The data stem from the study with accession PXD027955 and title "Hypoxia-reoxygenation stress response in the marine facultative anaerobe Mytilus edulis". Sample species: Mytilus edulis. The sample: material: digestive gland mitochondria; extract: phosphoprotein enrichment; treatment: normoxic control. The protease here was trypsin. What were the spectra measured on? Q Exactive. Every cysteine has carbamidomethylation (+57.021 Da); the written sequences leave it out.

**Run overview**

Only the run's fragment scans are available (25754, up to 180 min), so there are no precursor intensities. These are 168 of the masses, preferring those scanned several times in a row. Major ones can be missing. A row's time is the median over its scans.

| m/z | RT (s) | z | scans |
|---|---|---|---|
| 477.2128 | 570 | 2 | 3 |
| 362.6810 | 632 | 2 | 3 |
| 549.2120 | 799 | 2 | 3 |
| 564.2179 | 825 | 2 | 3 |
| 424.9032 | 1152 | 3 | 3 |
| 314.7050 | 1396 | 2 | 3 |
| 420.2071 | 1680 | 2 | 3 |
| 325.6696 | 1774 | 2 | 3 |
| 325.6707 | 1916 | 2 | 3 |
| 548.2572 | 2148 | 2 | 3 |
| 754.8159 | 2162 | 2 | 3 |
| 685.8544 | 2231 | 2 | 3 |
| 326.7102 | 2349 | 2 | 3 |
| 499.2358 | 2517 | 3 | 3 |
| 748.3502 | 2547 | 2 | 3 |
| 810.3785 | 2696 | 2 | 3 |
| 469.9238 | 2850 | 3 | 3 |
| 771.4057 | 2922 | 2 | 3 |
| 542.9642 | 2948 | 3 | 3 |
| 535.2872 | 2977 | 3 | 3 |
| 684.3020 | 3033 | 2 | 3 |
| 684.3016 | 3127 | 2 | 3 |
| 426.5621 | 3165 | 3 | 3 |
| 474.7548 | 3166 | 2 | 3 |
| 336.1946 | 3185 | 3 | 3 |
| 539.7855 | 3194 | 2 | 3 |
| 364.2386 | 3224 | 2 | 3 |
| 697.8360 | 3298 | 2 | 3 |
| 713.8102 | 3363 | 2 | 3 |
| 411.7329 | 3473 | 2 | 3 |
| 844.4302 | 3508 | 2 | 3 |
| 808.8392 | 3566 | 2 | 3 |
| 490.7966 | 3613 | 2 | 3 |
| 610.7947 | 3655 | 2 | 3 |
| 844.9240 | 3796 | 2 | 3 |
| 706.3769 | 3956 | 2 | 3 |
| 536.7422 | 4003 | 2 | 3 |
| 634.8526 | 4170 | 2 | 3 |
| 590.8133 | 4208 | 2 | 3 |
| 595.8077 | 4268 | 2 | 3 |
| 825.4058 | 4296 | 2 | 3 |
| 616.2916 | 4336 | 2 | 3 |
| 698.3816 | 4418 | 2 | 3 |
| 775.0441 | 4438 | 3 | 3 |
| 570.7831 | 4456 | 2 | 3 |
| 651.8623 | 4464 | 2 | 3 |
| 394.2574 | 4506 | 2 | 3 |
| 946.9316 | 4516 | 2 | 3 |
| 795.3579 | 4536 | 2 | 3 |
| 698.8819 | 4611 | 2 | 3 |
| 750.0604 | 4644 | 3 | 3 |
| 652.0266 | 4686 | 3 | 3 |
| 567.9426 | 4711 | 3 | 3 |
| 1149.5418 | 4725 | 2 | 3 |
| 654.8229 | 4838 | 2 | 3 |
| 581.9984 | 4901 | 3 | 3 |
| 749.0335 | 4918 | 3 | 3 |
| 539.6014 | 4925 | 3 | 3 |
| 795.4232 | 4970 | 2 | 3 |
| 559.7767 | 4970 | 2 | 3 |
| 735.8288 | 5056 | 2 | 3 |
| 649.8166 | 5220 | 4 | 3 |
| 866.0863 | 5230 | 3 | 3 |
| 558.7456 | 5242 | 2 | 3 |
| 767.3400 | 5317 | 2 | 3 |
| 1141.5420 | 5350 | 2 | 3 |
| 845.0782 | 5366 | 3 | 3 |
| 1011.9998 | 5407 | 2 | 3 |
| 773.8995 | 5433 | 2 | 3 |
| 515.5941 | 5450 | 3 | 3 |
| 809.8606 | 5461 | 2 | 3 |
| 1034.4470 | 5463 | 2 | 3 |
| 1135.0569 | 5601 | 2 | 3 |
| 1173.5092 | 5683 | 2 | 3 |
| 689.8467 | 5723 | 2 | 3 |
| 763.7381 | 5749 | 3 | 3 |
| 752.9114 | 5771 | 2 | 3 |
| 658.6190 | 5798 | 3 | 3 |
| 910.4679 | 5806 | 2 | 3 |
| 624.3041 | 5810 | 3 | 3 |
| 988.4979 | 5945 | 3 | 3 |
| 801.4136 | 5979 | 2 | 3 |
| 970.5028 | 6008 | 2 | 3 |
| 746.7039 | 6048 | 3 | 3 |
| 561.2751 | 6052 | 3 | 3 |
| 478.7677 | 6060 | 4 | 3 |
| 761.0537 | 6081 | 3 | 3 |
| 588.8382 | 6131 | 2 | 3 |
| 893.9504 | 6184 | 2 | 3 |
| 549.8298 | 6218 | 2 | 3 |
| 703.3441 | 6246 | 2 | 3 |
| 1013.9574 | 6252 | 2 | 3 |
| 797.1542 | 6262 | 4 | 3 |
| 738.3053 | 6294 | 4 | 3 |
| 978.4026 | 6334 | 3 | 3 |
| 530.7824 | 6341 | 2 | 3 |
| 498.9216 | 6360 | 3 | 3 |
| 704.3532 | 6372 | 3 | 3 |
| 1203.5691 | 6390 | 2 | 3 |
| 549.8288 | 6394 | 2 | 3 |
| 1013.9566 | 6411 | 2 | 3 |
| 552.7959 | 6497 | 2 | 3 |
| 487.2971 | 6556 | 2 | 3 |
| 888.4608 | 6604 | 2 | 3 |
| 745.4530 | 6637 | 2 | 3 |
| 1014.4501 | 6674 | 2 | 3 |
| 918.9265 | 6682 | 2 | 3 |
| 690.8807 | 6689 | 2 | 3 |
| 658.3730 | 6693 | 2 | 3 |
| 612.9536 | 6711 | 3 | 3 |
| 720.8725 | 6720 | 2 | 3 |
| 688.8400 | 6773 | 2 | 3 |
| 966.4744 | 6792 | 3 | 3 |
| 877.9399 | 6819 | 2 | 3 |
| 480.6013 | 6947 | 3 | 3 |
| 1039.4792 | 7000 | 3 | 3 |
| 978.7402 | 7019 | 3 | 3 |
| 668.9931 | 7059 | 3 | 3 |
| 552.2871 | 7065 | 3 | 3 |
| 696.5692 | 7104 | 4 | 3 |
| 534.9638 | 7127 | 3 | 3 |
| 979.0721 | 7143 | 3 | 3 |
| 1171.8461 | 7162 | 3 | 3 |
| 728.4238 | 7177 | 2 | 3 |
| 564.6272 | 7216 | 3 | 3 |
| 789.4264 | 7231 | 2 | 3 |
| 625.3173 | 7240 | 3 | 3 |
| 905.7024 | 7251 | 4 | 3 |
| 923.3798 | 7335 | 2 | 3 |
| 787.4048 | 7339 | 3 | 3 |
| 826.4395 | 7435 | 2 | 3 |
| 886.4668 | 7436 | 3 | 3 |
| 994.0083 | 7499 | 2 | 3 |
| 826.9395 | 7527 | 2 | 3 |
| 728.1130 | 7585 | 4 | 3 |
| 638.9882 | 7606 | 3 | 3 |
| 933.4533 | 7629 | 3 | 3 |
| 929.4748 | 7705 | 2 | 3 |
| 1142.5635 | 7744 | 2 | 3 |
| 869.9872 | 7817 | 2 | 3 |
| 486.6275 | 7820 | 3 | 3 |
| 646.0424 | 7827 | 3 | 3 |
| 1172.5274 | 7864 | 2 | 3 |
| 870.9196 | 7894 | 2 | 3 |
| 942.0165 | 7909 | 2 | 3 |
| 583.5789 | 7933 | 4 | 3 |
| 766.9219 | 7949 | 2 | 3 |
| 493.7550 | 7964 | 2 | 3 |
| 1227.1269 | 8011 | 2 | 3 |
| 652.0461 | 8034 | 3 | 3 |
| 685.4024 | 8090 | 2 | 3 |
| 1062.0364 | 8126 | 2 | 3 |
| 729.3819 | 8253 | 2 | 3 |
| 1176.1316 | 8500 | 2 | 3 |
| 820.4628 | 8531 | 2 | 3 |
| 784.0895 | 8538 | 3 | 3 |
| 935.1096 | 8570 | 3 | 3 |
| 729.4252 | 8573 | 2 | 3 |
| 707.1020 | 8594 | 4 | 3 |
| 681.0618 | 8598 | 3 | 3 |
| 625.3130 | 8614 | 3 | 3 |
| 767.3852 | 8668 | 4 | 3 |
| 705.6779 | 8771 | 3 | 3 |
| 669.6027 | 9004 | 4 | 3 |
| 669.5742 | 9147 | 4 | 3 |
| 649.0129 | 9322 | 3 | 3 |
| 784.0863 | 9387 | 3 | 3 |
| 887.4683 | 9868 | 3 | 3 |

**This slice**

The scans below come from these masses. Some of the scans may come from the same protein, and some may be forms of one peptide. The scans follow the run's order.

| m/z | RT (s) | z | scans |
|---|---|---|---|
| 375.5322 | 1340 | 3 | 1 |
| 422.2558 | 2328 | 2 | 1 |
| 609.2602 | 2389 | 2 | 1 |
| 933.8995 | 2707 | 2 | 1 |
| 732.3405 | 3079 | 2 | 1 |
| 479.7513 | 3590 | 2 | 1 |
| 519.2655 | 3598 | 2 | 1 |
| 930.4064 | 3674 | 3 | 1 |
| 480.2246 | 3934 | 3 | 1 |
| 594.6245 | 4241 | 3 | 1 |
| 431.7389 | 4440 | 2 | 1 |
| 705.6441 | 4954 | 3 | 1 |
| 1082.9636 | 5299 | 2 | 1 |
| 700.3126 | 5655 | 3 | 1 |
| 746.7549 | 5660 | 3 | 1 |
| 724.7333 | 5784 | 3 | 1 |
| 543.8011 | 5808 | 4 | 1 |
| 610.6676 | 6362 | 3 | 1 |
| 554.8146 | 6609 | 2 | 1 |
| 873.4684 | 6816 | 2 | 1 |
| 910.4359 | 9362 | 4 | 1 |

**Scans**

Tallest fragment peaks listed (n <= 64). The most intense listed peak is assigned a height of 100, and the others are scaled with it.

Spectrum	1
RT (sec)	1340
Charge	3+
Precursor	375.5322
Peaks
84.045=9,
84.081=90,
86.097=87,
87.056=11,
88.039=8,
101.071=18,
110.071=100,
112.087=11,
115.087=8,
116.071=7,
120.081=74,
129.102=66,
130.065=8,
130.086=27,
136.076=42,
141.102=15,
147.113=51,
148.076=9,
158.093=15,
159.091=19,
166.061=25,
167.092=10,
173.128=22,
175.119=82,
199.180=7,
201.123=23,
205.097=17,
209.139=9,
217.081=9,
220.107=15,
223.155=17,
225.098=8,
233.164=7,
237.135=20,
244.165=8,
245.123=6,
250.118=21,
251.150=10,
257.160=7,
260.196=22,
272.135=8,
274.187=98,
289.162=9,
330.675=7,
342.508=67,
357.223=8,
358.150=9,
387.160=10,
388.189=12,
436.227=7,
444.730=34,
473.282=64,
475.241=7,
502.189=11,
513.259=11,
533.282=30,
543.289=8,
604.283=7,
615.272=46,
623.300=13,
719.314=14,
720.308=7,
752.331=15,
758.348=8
Assignment: VHIDRDDVR
Chance of being right: 0.99
Matched peaks: 86.097 immonium L/I; 88.039 immonium D; 110.071 immonium H; 112.087 immonium R-NH3; 158.093 y(1)-NH3; 175.119 y(1); 209.139 a(2); 237.135 b(2); 257.160 y(2)-NH3; 274.187 y(2); 330.675 y(5)^2; 342.508 y(8)^3; 387.160 int DRD; 388.189 y(6)^2; 444.730 y(7)^2; 502.189 int DRDD; 513.259 y(8)^2; 758.348 y(6)-NH3

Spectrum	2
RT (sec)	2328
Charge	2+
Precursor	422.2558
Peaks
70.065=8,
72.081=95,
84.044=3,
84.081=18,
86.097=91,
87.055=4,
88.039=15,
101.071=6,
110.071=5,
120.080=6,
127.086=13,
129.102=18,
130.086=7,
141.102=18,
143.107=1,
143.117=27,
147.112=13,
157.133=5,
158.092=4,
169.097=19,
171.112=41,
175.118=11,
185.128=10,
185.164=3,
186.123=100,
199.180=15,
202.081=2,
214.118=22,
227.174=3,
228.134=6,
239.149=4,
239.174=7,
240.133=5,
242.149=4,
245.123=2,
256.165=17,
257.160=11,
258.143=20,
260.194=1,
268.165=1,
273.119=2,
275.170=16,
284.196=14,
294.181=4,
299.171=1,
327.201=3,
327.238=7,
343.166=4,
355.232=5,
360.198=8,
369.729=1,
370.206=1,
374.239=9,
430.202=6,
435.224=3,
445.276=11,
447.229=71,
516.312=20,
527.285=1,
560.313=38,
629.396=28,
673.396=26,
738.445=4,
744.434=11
Assignment: VALISGGAR
Chance of being right: 0.99
Matched peaks: 72.081 immonium V; 86.097 immonium L/I; 143.117 a(2); 157.133 int AL-CO; 158.092 y(1)-NH3; 171.112 b(2); 175.118 y(1); 185.128 int AL; 199.180 int LI-CO; 202.081 int SGG; 227.174 int LI; 240.133 int ISG-H2O; 258.143 int ISG; 273.119 int SGGA; 284.196 b(3); 360.198 y(4); 430.202 y(5)-NH3; 447.229 y(5); 560.313 y(6); 673.396 y(7); 744.434 y(8)

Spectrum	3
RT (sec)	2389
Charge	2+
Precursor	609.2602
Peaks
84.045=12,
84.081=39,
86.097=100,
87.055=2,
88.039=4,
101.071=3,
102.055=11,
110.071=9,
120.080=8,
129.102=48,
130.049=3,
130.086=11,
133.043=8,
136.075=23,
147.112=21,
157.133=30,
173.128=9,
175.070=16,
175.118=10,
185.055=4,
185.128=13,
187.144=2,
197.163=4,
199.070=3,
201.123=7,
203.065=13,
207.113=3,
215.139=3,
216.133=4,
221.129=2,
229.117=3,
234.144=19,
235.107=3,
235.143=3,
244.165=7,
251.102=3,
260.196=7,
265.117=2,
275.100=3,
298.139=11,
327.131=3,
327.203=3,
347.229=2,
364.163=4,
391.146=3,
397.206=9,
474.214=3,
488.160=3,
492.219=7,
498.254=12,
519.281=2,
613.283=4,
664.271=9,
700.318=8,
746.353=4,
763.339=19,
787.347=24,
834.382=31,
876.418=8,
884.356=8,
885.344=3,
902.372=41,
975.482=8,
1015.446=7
Assignment: DSIDSSDTYSK
Chance of being right: 0.99
Matched peaks: 84.081 immonium K-NH3; 86.097 immonium L/I; 88.039 a(1); 129.102 y(1)-H2O; 130.086 y(1)-NH3; 136.075 immonium Y; 147.112 y(1); 173.128 int SI-CO; 175.070 a(2); 185.055 b(2)-H2O; 201.123 int SI; 203.065 b(2); 216.133 y(2)-H2O; 229.117 int ID; 234.144 y(2); 251.102 int YS; 265.117 int TY; 298.139 b(3)-H2O; 391.146 int SSDT; 397.206 y(3); 498.254 y(4); 613.283 y(5); 700.318 y(6); 787.347 y(7); 884.356 y(8)-H2O; 885.344 y(8)-NH3; 902.372 y(8); 1015.446 y(9)
Further peaks fit a co-eluting peptide: KLVIVGDGACGK (2+), giving 364.163 y(3); 492.219 y(5); 664.271 y(7); 763.339 y(8); 876.418 y(9)

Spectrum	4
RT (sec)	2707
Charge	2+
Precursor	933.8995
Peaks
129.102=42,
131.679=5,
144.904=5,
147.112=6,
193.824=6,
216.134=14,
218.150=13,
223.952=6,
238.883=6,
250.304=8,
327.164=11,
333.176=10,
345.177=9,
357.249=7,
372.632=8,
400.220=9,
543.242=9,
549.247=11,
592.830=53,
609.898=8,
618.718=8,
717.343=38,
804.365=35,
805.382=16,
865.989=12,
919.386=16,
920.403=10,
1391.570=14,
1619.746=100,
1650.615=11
Assignment: SKEMEDEVDSPATDDAK
Chance of being right: 0.99
Matched peaks: 129.102 y(1)-H2O; 147.112 y(1); 216.134 b(2); 218.150 y(2); 327.164 b(3)-H2O; 333.176 y(3); 345.177 b(3); 549.247 y(5); 717.343 y(7); 804.365 y(8); 919.386 y(9); 1391.570 y(13)

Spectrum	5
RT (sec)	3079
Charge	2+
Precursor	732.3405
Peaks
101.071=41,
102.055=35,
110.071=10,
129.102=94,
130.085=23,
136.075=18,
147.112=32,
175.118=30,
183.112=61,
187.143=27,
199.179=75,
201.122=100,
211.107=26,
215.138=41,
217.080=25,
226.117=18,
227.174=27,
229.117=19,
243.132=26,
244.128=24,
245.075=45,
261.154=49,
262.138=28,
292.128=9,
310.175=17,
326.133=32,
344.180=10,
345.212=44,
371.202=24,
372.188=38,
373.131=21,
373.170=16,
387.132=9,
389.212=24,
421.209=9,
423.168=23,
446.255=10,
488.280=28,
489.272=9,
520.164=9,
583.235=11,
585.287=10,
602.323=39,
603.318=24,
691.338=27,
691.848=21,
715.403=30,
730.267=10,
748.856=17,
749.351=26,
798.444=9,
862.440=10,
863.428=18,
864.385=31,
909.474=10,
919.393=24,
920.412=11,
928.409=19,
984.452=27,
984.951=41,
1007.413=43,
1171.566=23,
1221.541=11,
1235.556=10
Assignment: LETIDEDSDTPTK
Chance of being right: 0.90
Matched peaks: 102.055 immonium E; 129.102 y(1)-H2O; 130.085 y(1)-NH3; 147.112 y(1); 215.138 a(2); 243.132 b(2); 344.180 b(3); 345.212 y(3); 373.170 y(7)-H2O^2; 446.255 y(4); 1007.413 y(9); 1221.541 y(11)
Further peaks fit a co-eluting peptide: EVDEQM(ox)LNVQNK (2+), giving 229.117 b(2); 261.154 y(2); 389.212 y(3); 488.280 y(4); 602.323 y(5); 715.403 y(6); 862.440 y(7)

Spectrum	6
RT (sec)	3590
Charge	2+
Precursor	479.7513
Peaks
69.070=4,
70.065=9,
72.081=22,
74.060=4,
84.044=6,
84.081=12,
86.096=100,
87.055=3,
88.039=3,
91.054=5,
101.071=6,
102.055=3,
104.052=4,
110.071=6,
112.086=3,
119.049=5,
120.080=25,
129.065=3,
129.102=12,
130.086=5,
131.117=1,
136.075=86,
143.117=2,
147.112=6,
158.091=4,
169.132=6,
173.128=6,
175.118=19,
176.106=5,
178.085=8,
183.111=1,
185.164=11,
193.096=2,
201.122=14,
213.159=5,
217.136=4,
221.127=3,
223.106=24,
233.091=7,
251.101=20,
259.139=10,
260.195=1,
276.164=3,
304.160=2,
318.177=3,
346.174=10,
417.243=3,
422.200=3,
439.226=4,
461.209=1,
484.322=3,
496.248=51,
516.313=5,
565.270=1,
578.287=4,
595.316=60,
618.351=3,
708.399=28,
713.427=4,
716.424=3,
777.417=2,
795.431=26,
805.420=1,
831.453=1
Assignment: YSIVGYTR
Chance of being right: 0.99
Matched peaks: 72.081 immonium V; 74.060 immonium T; 86.096 immonium L/I; 112.086 immonium R-NH3; 136.075 immonium Y; 158.091 y(1)-NH3; 173.128 int SI-CO; 175.118 y(1); 183.111 int SI-H2O; 185.164 int IV-CO; 201.122 int SI; 213.159 int IV; 223.106 a(2); 233.091 b(2)-H2O; 251.101 b(2); 259.139 y(2)-NH3; 276.164 y(2); 346.174 b(3)-H2O; 422.200 y(3)-NH3; 439.226 y(3); 496.248 y(4); 578.287 y(5)-NH3; 595.316 y(5); 708.399 y(6); 777.417 y(7)-H2O; 795.431 y(7)

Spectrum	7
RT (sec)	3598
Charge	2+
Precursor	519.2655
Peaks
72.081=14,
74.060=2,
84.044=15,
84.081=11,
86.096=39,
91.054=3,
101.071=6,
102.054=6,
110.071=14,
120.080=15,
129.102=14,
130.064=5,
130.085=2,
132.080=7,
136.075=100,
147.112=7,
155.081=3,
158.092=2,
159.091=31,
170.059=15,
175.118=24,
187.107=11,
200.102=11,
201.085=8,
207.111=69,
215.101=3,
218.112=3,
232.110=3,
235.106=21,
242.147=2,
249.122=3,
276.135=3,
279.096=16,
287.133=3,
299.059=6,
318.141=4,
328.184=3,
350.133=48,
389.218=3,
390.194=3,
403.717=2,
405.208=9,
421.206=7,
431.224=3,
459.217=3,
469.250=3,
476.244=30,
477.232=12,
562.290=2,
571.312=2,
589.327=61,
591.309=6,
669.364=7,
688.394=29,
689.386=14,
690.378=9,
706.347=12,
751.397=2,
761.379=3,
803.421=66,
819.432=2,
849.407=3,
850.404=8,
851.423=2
Assignment: AYDVLATER
Chance of being right: 0.99
Matched peaks: 72.081 immonium V; 74.060 immonium T; 84.044 immonium E-H2O; 86.096 immonium L/I; 102.054 immonium E; 136.075 immonium Y; 158.092 y(1)-NH3; 175.118 y(1); 187.107 int DV-CO; 207.111 a(2); 215.101 int DV; 235.106 b(2); 279.096 int YD; 287.133 y(2)-NH3; 328.184 int DVL; 350.133 b(3); 405.208 y(3); 459.217 y(4)-NH3; 476.244 y(4); 571.312 y(5)-H2O; 589.327 y(5); 688.394 y(6); 803.421 y(7)

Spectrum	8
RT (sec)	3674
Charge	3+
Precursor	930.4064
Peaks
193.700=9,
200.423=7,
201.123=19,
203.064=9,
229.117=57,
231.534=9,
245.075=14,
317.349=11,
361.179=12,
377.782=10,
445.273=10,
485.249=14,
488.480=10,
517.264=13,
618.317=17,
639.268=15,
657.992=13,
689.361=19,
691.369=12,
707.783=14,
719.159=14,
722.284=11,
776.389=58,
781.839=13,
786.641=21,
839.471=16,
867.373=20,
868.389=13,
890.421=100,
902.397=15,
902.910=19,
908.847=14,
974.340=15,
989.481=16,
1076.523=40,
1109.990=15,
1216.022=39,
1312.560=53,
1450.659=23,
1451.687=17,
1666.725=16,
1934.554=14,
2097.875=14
Assignment: IDEPDSDNVHTDSGTESVNSATEVNR at M+1
Chance of being right: 0.90
Matched peaks: 201.123 a(2); 203.064 int DS; 229.117 b(2); 245.075 int DE; 517.264 y(4); 618.317 y(5); 639.268 b(6)-H2O; 689.361 y(6); 776.389 y(7); 890.421 y(8); 902.397 y(17)^2; 989.481 y(9); 1076.523 y(10); 1109.990 y(21)^2; 1216.022 y(23)^2; 1450.659 y(14); 1666.725 y(16)

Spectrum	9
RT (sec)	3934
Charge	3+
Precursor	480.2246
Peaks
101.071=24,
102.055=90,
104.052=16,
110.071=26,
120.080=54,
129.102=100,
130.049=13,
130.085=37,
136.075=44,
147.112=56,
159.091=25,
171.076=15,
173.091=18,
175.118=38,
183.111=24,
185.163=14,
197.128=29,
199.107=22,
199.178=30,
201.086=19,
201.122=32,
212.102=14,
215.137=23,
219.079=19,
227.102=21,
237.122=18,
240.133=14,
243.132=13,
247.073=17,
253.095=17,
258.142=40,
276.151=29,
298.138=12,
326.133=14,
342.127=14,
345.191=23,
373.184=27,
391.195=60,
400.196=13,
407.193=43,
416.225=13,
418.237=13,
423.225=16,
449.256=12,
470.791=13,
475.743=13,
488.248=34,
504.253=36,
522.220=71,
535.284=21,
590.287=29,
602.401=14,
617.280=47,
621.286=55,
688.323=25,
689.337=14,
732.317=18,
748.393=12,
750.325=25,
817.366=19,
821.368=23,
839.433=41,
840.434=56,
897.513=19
Assignment: KFDPEAEVDMEK at M+1
Chance of being right: 0.99
Matched peaks: 102.055 immonium E; 104.052 immonium M; 120.080 immonium F; 129.102 y(1)-H2O; 130.085 y(1)-NH3; 147.112 y(1); 258.142 y(2)-H2O; 276.151 y(2); 298.138 int PEA; 342.127 int DPE; 373.184 b(3)-H2O; 391.195 b(3); 407.193 y(3); 488.248 b(4); 522.220 y(4); 617.280 b(5); 621.286 y(5); 688.323 b(6); 732.317 y(6)-H2O; 750.325 y(6); 817.366 b(7); 821.368 y(7)

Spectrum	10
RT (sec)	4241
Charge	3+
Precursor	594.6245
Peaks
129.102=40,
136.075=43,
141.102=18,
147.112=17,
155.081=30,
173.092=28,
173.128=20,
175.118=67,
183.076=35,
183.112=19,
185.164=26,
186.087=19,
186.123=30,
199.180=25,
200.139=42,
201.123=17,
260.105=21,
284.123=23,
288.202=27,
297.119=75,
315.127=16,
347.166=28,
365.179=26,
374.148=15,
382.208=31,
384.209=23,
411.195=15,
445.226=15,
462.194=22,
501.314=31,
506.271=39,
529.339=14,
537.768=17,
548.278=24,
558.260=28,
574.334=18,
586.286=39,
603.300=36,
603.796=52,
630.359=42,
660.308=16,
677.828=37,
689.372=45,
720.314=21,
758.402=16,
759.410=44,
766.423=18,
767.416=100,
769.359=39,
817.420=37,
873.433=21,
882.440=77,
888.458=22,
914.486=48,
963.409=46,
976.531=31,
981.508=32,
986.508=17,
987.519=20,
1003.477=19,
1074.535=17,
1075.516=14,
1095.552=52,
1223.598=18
Assignment: EANIMQNVDHENIVR
Chance of being right: 0.99
Matched peaks: 173.092 a(2); 175.118 y(1); 183.076 b(2)-H2O; 297.119 b(3)-H2O; 315.127 b(3); 374.148 int MQN; 384.209 y(6)^2; 501.314 y(4); 548.278 y(9)^2; 603.300 y(10)-H2O^2; 603.796 y(10)-NH3^2; 630.359 y(5); 677.828 y(11)^2; 767.416 y(6); 882.440 y(7); 981.508 y(8); 1095.552 y(9); 1223.598 y(10)

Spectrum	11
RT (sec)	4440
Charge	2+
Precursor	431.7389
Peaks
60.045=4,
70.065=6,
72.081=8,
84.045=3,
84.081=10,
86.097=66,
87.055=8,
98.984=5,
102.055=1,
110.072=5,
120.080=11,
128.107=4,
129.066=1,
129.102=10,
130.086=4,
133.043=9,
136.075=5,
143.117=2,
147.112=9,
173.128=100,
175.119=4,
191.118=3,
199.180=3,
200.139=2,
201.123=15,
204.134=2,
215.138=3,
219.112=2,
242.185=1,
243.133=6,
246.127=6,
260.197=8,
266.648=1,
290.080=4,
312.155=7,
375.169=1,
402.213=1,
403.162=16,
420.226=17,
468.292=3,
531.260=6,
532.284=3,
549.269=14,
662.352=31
Assignment: SLLECLK
Chance of being right: 0.99
Matched peaks: 60.045 a(1); 84.045 immonium E-H2O; 84.081 immonium K-NH3; 86.097 immonium L/I; 102.055 immonium E; 129.102 y(1)-H2O; 130.086 y(1)-NH3; 133.043 immonium C(cam); 147.112 y(1); 173.128 a(2); 201.123 b(2); 215.138 int LE-CO; 242.185 y(2)-H2O; 243.133 int LE; 260.197 y(2); 290.080 int EC; 402.213 y(3)-H2O; 403.162 int LEC; 420.226 y(3); 531.260 y(4)-H2O; 549.269 y(4); 662.352 y(5)

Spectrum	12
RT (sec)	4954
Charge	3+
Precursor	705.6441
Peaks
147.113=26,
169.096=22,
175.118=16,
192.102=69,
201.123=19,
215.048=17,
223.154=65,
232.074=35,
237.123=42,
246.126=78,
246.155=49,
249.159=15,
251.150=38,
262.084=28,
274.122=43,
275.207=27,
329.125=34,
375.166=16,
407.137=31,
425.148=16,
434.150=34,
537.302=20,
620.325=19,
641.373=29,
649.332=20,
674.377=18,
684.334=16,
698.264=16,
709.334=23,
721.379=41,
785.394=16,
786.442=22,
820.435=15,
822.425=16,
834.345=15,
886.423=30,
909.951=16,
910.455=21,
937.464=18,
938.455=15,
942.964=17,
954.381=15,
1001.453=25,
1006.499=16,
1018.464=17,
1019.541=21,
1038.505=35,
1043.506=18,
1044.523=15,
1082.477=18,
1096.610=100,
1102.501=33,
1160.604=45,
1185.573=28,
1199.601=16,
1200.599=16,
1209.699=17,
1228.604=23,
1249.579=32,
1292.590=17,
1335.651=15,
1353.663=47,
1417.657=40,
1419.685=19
Assignment: YTCLCPAFTDTTM(ox)FDKK
Chance of being right: 0.99
Matched peaks: 147.113 y(1); 237.123 a(2); 275.207 y(2); 329.125 int CPA; 375.166 int TCL; 407.137 b(3)-H2O; 425.148 b(3); 434.150 int CLC; 537.302 y(4); 684.334 y(5); 698.264 b(5); 709.334 y(12)^2; 785.394 y(6); 886.423 y(7); 937.464 y(8)-CH4SO; 1001.453 y(8); 1038.505 y(9)-CH4SO; 1102.501 y(9); 1185.573 y(10)-CH4SO; 1249.579 y(10); 1353.663 y(12)-CH4SO; 1417.657 y(12)

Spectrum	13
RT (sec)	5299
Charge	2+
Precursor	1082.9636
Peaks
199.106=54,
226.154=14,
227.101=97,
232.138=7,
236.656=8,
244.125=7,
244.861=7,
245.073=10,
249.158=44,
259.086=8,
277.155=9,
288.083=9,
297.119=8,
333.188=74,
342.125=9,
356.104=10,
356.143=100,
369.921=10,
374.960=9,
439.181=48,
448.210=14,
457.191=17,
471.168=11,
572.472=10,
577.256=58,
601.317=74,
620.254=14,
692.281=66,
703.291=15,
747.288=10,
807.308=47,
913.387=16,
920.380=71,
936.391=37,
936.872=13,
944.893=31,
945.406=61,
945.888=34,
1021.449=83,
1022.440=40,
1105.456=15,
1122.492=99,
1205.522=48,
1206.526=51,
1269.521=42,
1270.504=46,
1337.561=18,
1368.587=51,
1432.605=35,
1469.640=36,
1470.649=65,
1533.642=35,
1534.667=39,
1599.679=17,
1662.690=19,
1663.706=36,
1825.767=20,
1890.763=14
Assignment: YLPEETYM(ox)TTLDDEDTGR
Chance of being right: 0.99
Matched peaks: 199.106 int PE-CO; 227.101 int PE; 232.138 y(2); 249.158 a(2); 277.155 b(2); 333.188 y(3); 356.143 int PEE; 448.210 y(4); 457.191 int PEET; 577.256 y(5); 620.254 int PEETY; 692.281 y(6); 807.308 y(7); 920.380 y(8); 936.391 y(16)-NH3^2; 944.893 y(16)^2; 1021.449 y(9); 1105.456 y(10)-NH3; 1122.492 y(10); 1205.522 y(11)-CH4SO; 1206.526 y(11)-CH4SO M+1; 1269.521 y(11); 1368.587 y(12)-CH4SO; 1432.605 y(12); 1469.640 y(13)-CH4SO; 1533.642 y(13); 1662.690 y(14); 1663.706 y(14) M+1

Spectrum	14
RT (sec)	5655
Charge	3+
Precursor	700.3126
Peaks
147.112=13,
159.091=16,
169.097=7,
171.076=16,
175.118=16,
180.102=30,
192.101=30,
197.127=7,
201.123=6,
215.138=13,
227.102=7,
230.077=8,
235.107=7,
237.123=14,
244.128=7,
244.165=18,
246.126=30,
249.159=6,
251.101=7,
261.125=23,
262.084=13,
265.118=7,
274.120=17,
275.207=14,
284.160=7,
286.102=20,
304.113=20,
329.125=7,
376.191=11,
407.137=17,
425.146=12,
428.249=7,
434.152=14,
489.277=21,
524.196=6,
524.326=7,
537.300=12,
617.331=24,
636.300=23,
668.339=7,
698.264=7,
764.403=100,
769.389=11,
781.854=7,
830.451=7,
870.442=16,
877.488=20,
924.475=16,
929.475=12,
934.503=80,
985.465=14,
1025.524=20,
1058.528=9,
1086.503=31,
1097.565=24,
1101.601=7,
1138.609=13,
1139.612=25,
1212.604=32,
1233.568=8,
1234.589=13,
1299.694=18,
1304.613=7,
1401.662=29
Compared with scan 12, this peptide measures about 15.99 Da lighter. The peaks in common include scan 12's b(3), b(5), y(1), y(2) and y(4). Shifted by that mass: scan 12's y(5) to 668.339, y(6) to 769.389, y(7) to 870.442, y(8) to 985.465, y(9) to 1086.503.
Assignment: YTCLCPAFTDTTMFDKK
Chance of being right: 0.99
Matched peaks: 147.112 y(1); 237.123 a(2); 265.118 b(2); 275.207 y(2); 329.125 int CPA; 376.191 y(6)-H2O^2; 407.137 b(3)-H2O; 425.146 b(3); 434.152 int CLC; 537.300 y(4); 668.339 y(5); 698.264 b(5); 769.389 y(6); 870.442 y(7); 985.465 y(8); 1086.503 y(9); 1233.568 y(10); 1304.613 y(11); 1401.662 y(12)

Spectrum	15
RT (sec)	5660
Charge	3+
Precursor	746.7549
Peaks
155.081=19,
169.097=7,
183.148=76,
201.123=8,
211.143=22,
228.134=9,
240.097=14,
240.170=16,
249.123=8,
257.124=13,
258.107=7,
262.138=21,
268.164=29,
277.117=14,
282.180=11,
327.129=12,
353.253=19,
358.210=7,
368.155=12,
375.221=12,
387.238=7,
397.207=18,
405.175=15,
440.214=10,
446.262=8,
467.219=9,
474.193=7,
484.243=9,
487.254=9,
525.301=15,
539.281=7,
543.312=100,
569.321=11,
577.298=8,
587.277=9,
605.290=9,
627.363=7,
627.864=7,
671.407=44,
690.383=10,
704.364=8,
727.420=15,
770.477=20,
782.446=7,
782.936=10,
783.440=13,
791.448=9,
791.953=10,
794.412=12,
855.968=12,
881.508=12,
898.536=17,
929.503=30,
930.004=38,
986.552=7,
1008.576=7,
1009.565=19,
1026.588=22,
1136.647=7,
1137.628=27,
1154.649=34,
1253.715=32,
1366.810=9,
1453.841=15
Assignment: LGPIFEQSLVQQQVKPALDK
Chance of being right: 0.99
Matched peaks: 155.081 int GP; 169.097 int PA; 183.148 int PI-CO; 201.123 int SL; 211.143 int PI; 228.134 int VQ; 240.097 int EQ-H2O; 240.170 a(3); 249.123 int FE-CO; 257.124 int QQ; 258.107 int EQ; 262.138 y(2); 268.164 b(3); 277.117 int FE; 282.180 int PAL; 358.210 int PIF; 375.221 y(3); 397.207 int PALD; 405.175 int FEQ; 446.262 y(4); 487.254 int PIFE; 525.301 y(5)-H2O; 543.312 y(5); 569.321 y(10)-NH3^2; 627.363 y(11)^2; 627.864 y(11)^2 M+1; 671.407 y(6); 727.420 y(13)^2; 770.477 y(7); 782.446 y(14)-H2O^2; 782.936 y(14)-NH3^2; 783.440 y(14)-NH3^2 M+1; 791.448 y(14)^2; 791.953 y(14)^2 M+1; 855.968 y(15)^2; 881.508 y(8)-NH3; 898.536 y(8); 929.503 y(16)^2; 930.004 y(16)^2 M+1; 1008.576 y(9)-H2O; 1009.565 y(9)-NH3; 1026.588 y(9); 1136.647 y(10)-H2O; 1137.628 y(10)-NH3; 1154.649 y(10); 1253.715 y(11); 1366.810 y(12); 1453.841 y(13)

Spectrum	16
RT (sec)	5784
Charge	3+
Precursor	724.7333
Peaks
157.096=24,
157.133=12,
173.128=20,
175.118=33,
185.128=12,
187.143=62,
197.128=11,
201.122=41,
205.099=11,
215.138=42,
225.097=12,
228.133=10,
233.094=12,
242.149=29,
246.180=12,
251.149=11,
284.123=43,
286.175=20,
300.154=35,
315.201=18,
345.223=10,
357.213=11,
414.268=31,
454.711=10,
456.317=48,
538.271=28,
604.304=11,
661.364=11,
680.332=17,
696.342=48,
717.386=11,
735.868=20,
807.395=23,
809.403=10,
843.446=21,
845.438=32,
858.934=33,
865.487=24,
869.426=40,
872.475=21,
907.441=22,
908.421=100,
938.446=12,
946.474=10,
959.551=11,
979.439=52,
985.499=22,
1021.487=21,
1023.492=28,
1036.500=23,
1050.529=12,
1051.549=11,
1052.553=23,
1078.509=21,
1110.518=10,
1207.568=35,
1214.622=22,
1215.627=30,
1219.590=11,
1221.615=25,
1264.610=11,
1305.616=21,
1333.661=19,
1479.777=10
Assignment: TIAALHSPADLENHFVPLVK
Chance of being right: 0.90
Matched peaks: 187.143 a(2); 197.128 b(2)-H2O; 215.138 b(2); 246.180 y(2); 284.123 int PAD; 286.175 b(3); 300.154 int ADL; 357.213 b(4); 456.317 y(4); 735.868 b(14)^2; 809.403 b(15)^2; 858.934 b(16)^2; 1333.661 b(13)

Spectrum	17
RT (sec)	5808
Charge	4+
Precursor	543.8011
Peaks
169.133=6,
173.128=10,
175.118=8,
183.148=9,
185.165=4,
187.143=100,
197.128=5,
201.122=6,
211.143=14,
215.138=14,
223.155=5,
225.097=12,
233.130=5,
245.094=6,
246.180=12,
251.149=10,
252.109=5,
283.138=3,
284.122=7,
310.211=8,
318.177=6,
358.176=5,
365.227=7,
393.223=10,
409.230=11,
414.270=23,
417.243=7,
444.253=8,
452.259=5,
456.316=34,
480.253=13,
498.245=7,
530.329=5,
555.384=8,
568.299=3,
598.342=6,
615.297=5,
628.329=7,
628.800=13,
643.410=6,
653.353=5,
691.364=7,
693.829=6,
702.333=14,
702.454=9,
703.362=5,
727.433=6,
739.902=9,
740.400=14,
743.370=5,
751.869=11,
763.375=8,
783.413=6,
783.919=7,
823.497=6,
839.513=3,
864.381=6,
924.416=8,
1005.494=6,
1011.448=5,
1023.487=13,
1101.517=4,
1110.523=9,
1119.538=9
The same neutral mass as scan 16, at another charge and at about the same time. Shared peaks include that scan's b(2), y(2) and y(4).
Assignment: TIAALHSPADLENHFVPLVK
Chance of being right: 0.99
Matched peaks: 187.143 a(2); 197.128 b(2)-H2O; 215.138 b(2); 246.180 y(2); 284.122 int PAD; 310.211 int VPL; 393.223 int AALH; 456.316 y(4); 480.253 b(10)-H2O^2; 498.245 int NHFV; 555.384 y(5); 568.299 y(15)^3; 598.342 y(10)^2; 653.353 y(18)^3; 702.454 y(6); 739.902 y(13)^2; 740.400 y(13)^2 M+1; 783.413 y(14)^2; 783.919 y(14)^2 M+1; 839.513 y(7)

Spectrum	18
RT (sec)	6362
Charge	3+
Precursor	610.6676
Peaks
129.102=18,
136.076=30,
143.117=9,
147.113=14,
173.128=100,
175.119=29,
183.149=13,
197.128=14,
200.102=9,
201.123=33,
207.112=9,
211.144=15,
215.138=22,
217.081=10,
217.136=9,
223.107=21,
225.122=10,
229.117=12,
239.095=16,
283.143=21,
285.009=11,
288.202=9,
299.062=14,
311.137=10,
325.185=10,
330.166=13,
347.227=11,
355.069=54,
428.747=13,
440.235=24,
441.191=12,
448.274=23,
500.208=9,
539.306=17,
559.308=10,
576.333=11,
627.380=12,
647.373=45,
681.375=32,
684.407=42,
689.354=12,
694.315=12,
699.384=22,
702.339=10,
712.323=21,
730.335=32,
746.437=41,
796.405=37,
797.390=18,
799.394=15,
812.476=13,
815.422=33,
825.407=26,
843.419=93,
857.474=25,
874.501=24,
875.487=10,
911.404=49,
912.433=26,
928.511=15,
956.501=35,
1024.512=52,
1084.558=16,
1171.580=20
Assignment: EIDRDTLIQVAQTSLK
Chance of being right: 0.99
Matched peaks: 129.102 y(1)-H2O; 147.113 y(1); 215.138 a(2); 225.122 b(2)-H2O; 330.166 a(3); 347.227 y(3); 428.747 y(8)-H2O^2; 448.274 y(4); 559.308 y(5)-NH3; 576.333 y(5); 647.373 y(6); 702.339 a(6); 712.323 b(6)-H2O; 730.335 b(6); 746.437 y(7); 815.422 a(7); 825.407 b(7)-H2O; 843.419 b(7); 857.474 y(8)-NH3; 874.501 y(8); 928.511 a(8); 956.501 b(8); 1084.558 b(9)
Further peaks fit a co-eluting peptide: TVELDTFLDDAAVQHR (3+), giving 175.119 y(1); 201.123 b(2); 440.235 y(3); 539.306 y(4); 681.375 y(6); 796.405 y(7); 1024.512 y(9); 1171.580 y(10)

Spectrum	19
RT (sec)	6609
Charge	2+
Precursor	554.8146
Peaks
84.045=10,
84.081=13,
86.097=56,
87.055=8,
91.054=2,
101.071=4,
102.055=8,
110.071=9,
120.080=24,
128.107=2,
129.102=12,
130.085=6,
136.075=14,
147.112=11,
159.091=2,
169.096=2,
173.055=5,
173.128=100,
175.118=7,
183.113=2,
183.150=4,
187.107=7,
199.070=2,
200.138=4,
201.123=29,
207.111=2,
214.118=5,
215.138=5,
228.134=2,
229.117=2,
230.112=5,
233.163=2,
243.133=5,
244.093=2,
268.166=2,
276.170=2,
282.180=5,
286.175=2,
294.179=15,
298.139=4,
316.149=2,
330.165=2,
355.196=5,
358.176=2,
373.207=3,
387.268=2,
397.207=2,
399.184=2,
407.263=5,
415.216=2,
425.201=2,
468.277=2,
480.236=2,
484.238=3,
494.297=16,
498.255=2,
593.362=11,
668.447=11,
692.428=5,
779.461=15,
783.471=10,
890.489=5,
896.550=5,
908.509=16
Assignment: SLESVVSIFK
Chance of being right: 0.99
Matched peaks: 84.045 immonium E-H2O; 84.081 immonium K-NH3; 86.097 immonium L/I; 102.055 immonium E; 120.080 immonium F; 129.102 y(1)-H2O; 130.085 y(1)-NH3; 147.112 y(1); 169.096 int SV-H2O; 173.128 a(2); 183.113 b(2)-H2O; 187.107 int SV; 201.123 b(2); 215.138 int LE-CO; 243.133 int LE; 268.166 int SVV-H2O; 276.170 y(2)-H2O; 286.175 int SVV; 294.179 y(2); 298.139 int ESV-H2O; 316.149 int ESV; 330.165 b(3); 373.207 int SVVS; 399.184 b(4)-H2O; 407.263 y(3); 415.216 int ESVV; 494.297 y(4); 498.255 b(5)-H2O; 593.362 y(5); 692.428 y(6); 779.461 y(7); 890.489 y(8)-H2O; 908.509 y(8)

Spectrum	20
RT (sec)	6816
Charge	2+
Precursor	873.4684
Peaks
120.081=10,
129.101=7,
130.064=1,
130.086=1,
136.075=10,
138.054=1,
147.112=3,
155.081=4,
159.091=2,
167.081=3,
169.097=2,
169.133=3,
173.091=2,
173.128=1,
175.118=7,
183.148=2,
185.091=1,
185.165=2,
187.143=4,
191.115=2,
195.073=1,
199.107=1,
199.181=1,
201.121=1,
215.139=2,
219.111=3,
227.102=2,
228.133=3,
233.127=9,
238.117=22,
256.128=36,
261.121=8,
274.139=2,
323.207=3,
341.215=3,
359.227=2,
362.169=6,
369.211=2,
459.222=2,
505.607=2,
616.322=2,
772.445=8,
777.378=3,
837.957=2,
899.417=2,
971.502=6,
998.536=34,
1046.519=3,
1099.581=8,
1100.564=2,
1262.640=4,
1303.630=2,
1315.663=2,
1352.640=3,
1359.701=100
Assignment: ATTIPYTPEWQGLLR
Chance of being right: 0.99
Matched peaks: 136.075 immonium Y; 155.081 b(2)-H2O; 159.091 immonium W; 173.091 b(2); 175.118 y(1); 187.143 int TI-CO; 199.107 int TP; 215.139 int TI; 227.102 int PE; 233.127 int PY-CO; 256.128 b(3)-H2O; 261.121 int PY; 274.139 b(3); 362.169 int PYT; 369.211 b(4)-H2O; 459.222 int PYTP; 772.445 y(6); 998.536 y(8); 1099.581 y(9); 1262.640 y(10); 1359.701 y(11)

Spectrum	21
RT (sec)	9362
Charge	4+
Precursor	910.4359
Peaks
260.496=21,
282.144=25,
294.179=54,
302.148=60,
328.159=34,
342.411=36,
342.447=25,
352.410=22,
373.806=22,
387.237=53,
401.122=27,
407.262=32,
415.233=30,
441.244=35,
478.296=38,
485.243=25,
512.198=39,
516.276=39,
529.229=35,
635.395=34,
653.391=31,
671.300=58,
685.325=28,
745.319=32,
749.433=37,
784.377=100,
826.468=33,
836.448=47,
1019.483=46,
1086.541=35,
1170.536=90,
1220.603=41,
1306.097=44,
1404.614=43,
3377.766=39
Assignment: unidentified

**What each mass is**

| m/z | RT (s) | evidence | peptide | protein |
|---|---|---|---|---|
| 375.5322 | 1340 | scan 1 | VHIDRDDVR | NPTN (A0A8S3UDJ7) |
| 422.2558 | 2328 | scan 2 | VALISGGAR | 15-hydroxyprostaglandin dehydrogenase [NAD(+)] (A0A8S3SW44) |
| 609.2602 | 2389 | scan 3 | DSIDSSDTYSK | DUF7789 domain-containing protein (A0A8S3VAJ5) |
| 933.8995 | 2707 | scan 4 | SKEMEDEVDSPATDDAK | NPTN (A0A8S3UDJ7) |
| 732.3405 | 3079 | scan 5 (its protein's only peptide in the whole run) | LETIDEDSDTPTK | FAM126 (A0A8S3UB80) (rests on one peptide) |
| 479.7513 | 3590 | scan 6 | YSIVGYTR | 15-hydroxyprostaglandin dehydrogenase [NAD(+)] (A0A8S3SW44) |
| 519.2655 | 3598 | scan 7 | AYDVLATER | DUF7789 domain-containing protein (A0A8S3VAJ5) |
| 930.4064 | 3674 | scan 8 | IDEPDSDNVHTDSGTESVNSATEVNR at M+1 | non-specific protein-tyrosine kinase (A0A8S3PQR1) |
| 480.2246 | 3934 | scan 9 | KFDPEAEVDMEK at M+1 | DDAH (A0A8S3RFL5) |
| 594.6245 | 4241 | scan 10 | EANIMQNVDHENIVR | non-specific protein-tyrosine kinase (A0A8S3PQR1) |
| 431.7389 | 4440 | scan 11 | SLLECLK | non-specific protein-tyrosine kinase (A0A8S3PQR1) |
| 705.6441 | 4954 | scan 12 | YTCLCPAFTDTTM(ox)FDKK | 15-hydroxyprostaglandin dehydrogenase [NAD(+)] (A0A8S3SW44) |
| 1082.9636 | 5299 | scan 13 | YLPEETYM(ox)TTLDDEDTGR | Uncharacterized protein (A0A8S3UWB9) |
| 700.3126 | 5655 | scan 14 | YTCLCPAFTDTTMFDKK | 15-hydroxyprostaglandin dehydrogenase [NAD(+)] (A0A8S3SW44) |
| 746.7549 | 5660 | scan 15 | LGPIFEQSLVQQQVKPALDK | PPP2R1 (A0A8S3R522) |
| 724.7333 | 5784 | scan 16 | TIAALHSPADLENHFVPLVK | PPP2R1 (A0A8S3R522) |
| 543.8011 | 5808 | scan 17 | TIAALHSPADLENHFVPLVK | PPP2R1 (A0A8S3R522) |
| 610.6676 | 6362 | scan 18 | EIDRDTLIQVAQTSLK | CCT6 (A0A8S3R0A9) |
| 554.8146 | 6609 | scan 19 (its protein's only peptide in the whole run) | SLESVVSIFK | chitin synthase (A0A8S3QJA1) (rests on one peptide) |
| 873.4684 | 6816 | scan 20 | ATTIPYTPEWQGLLR | AnmK (A0A8S3PPN7) |
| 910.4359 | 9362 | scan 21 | not assigned | - |

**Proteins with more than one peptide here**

- Scans 1 and 4: 2 peptides of NPTN (MEDL_52578, A0A8S3UDJ7). These scans cover residues 348-373 of its 379 residues.
- Scans 2, 6, 12 and 14: 3 peptides of 15-hydroxyprostaglandin dehydrogenase [NAD(+)] (MEDL_37075, A0A8S3SW44). These scans cover residues 7-15, 156-163 and 178-194 of its 267 residues.
- Scans 3 and 7: 2 peptides of DUF7789 domain-containing protein (MEDL_66218, A0A8S3VAJ5). These scans cover residues 26-36 and 339-347 of its 358 residues.
- Scans 8, 10 and 11: 3 peptides of non-specific protein-tyrosine kinase (MEDL_1664, A0A8S3PQR1). These scans cover residues 105-119, 142-148 and 971-996 of its 1434 residues.
- Scans 15, 16 and 17: 2 peptides of PPP2R1 (MEDL_18383, A0A8S3R522). These scans cover residues 115-134 and 548-567 of its 630 residues.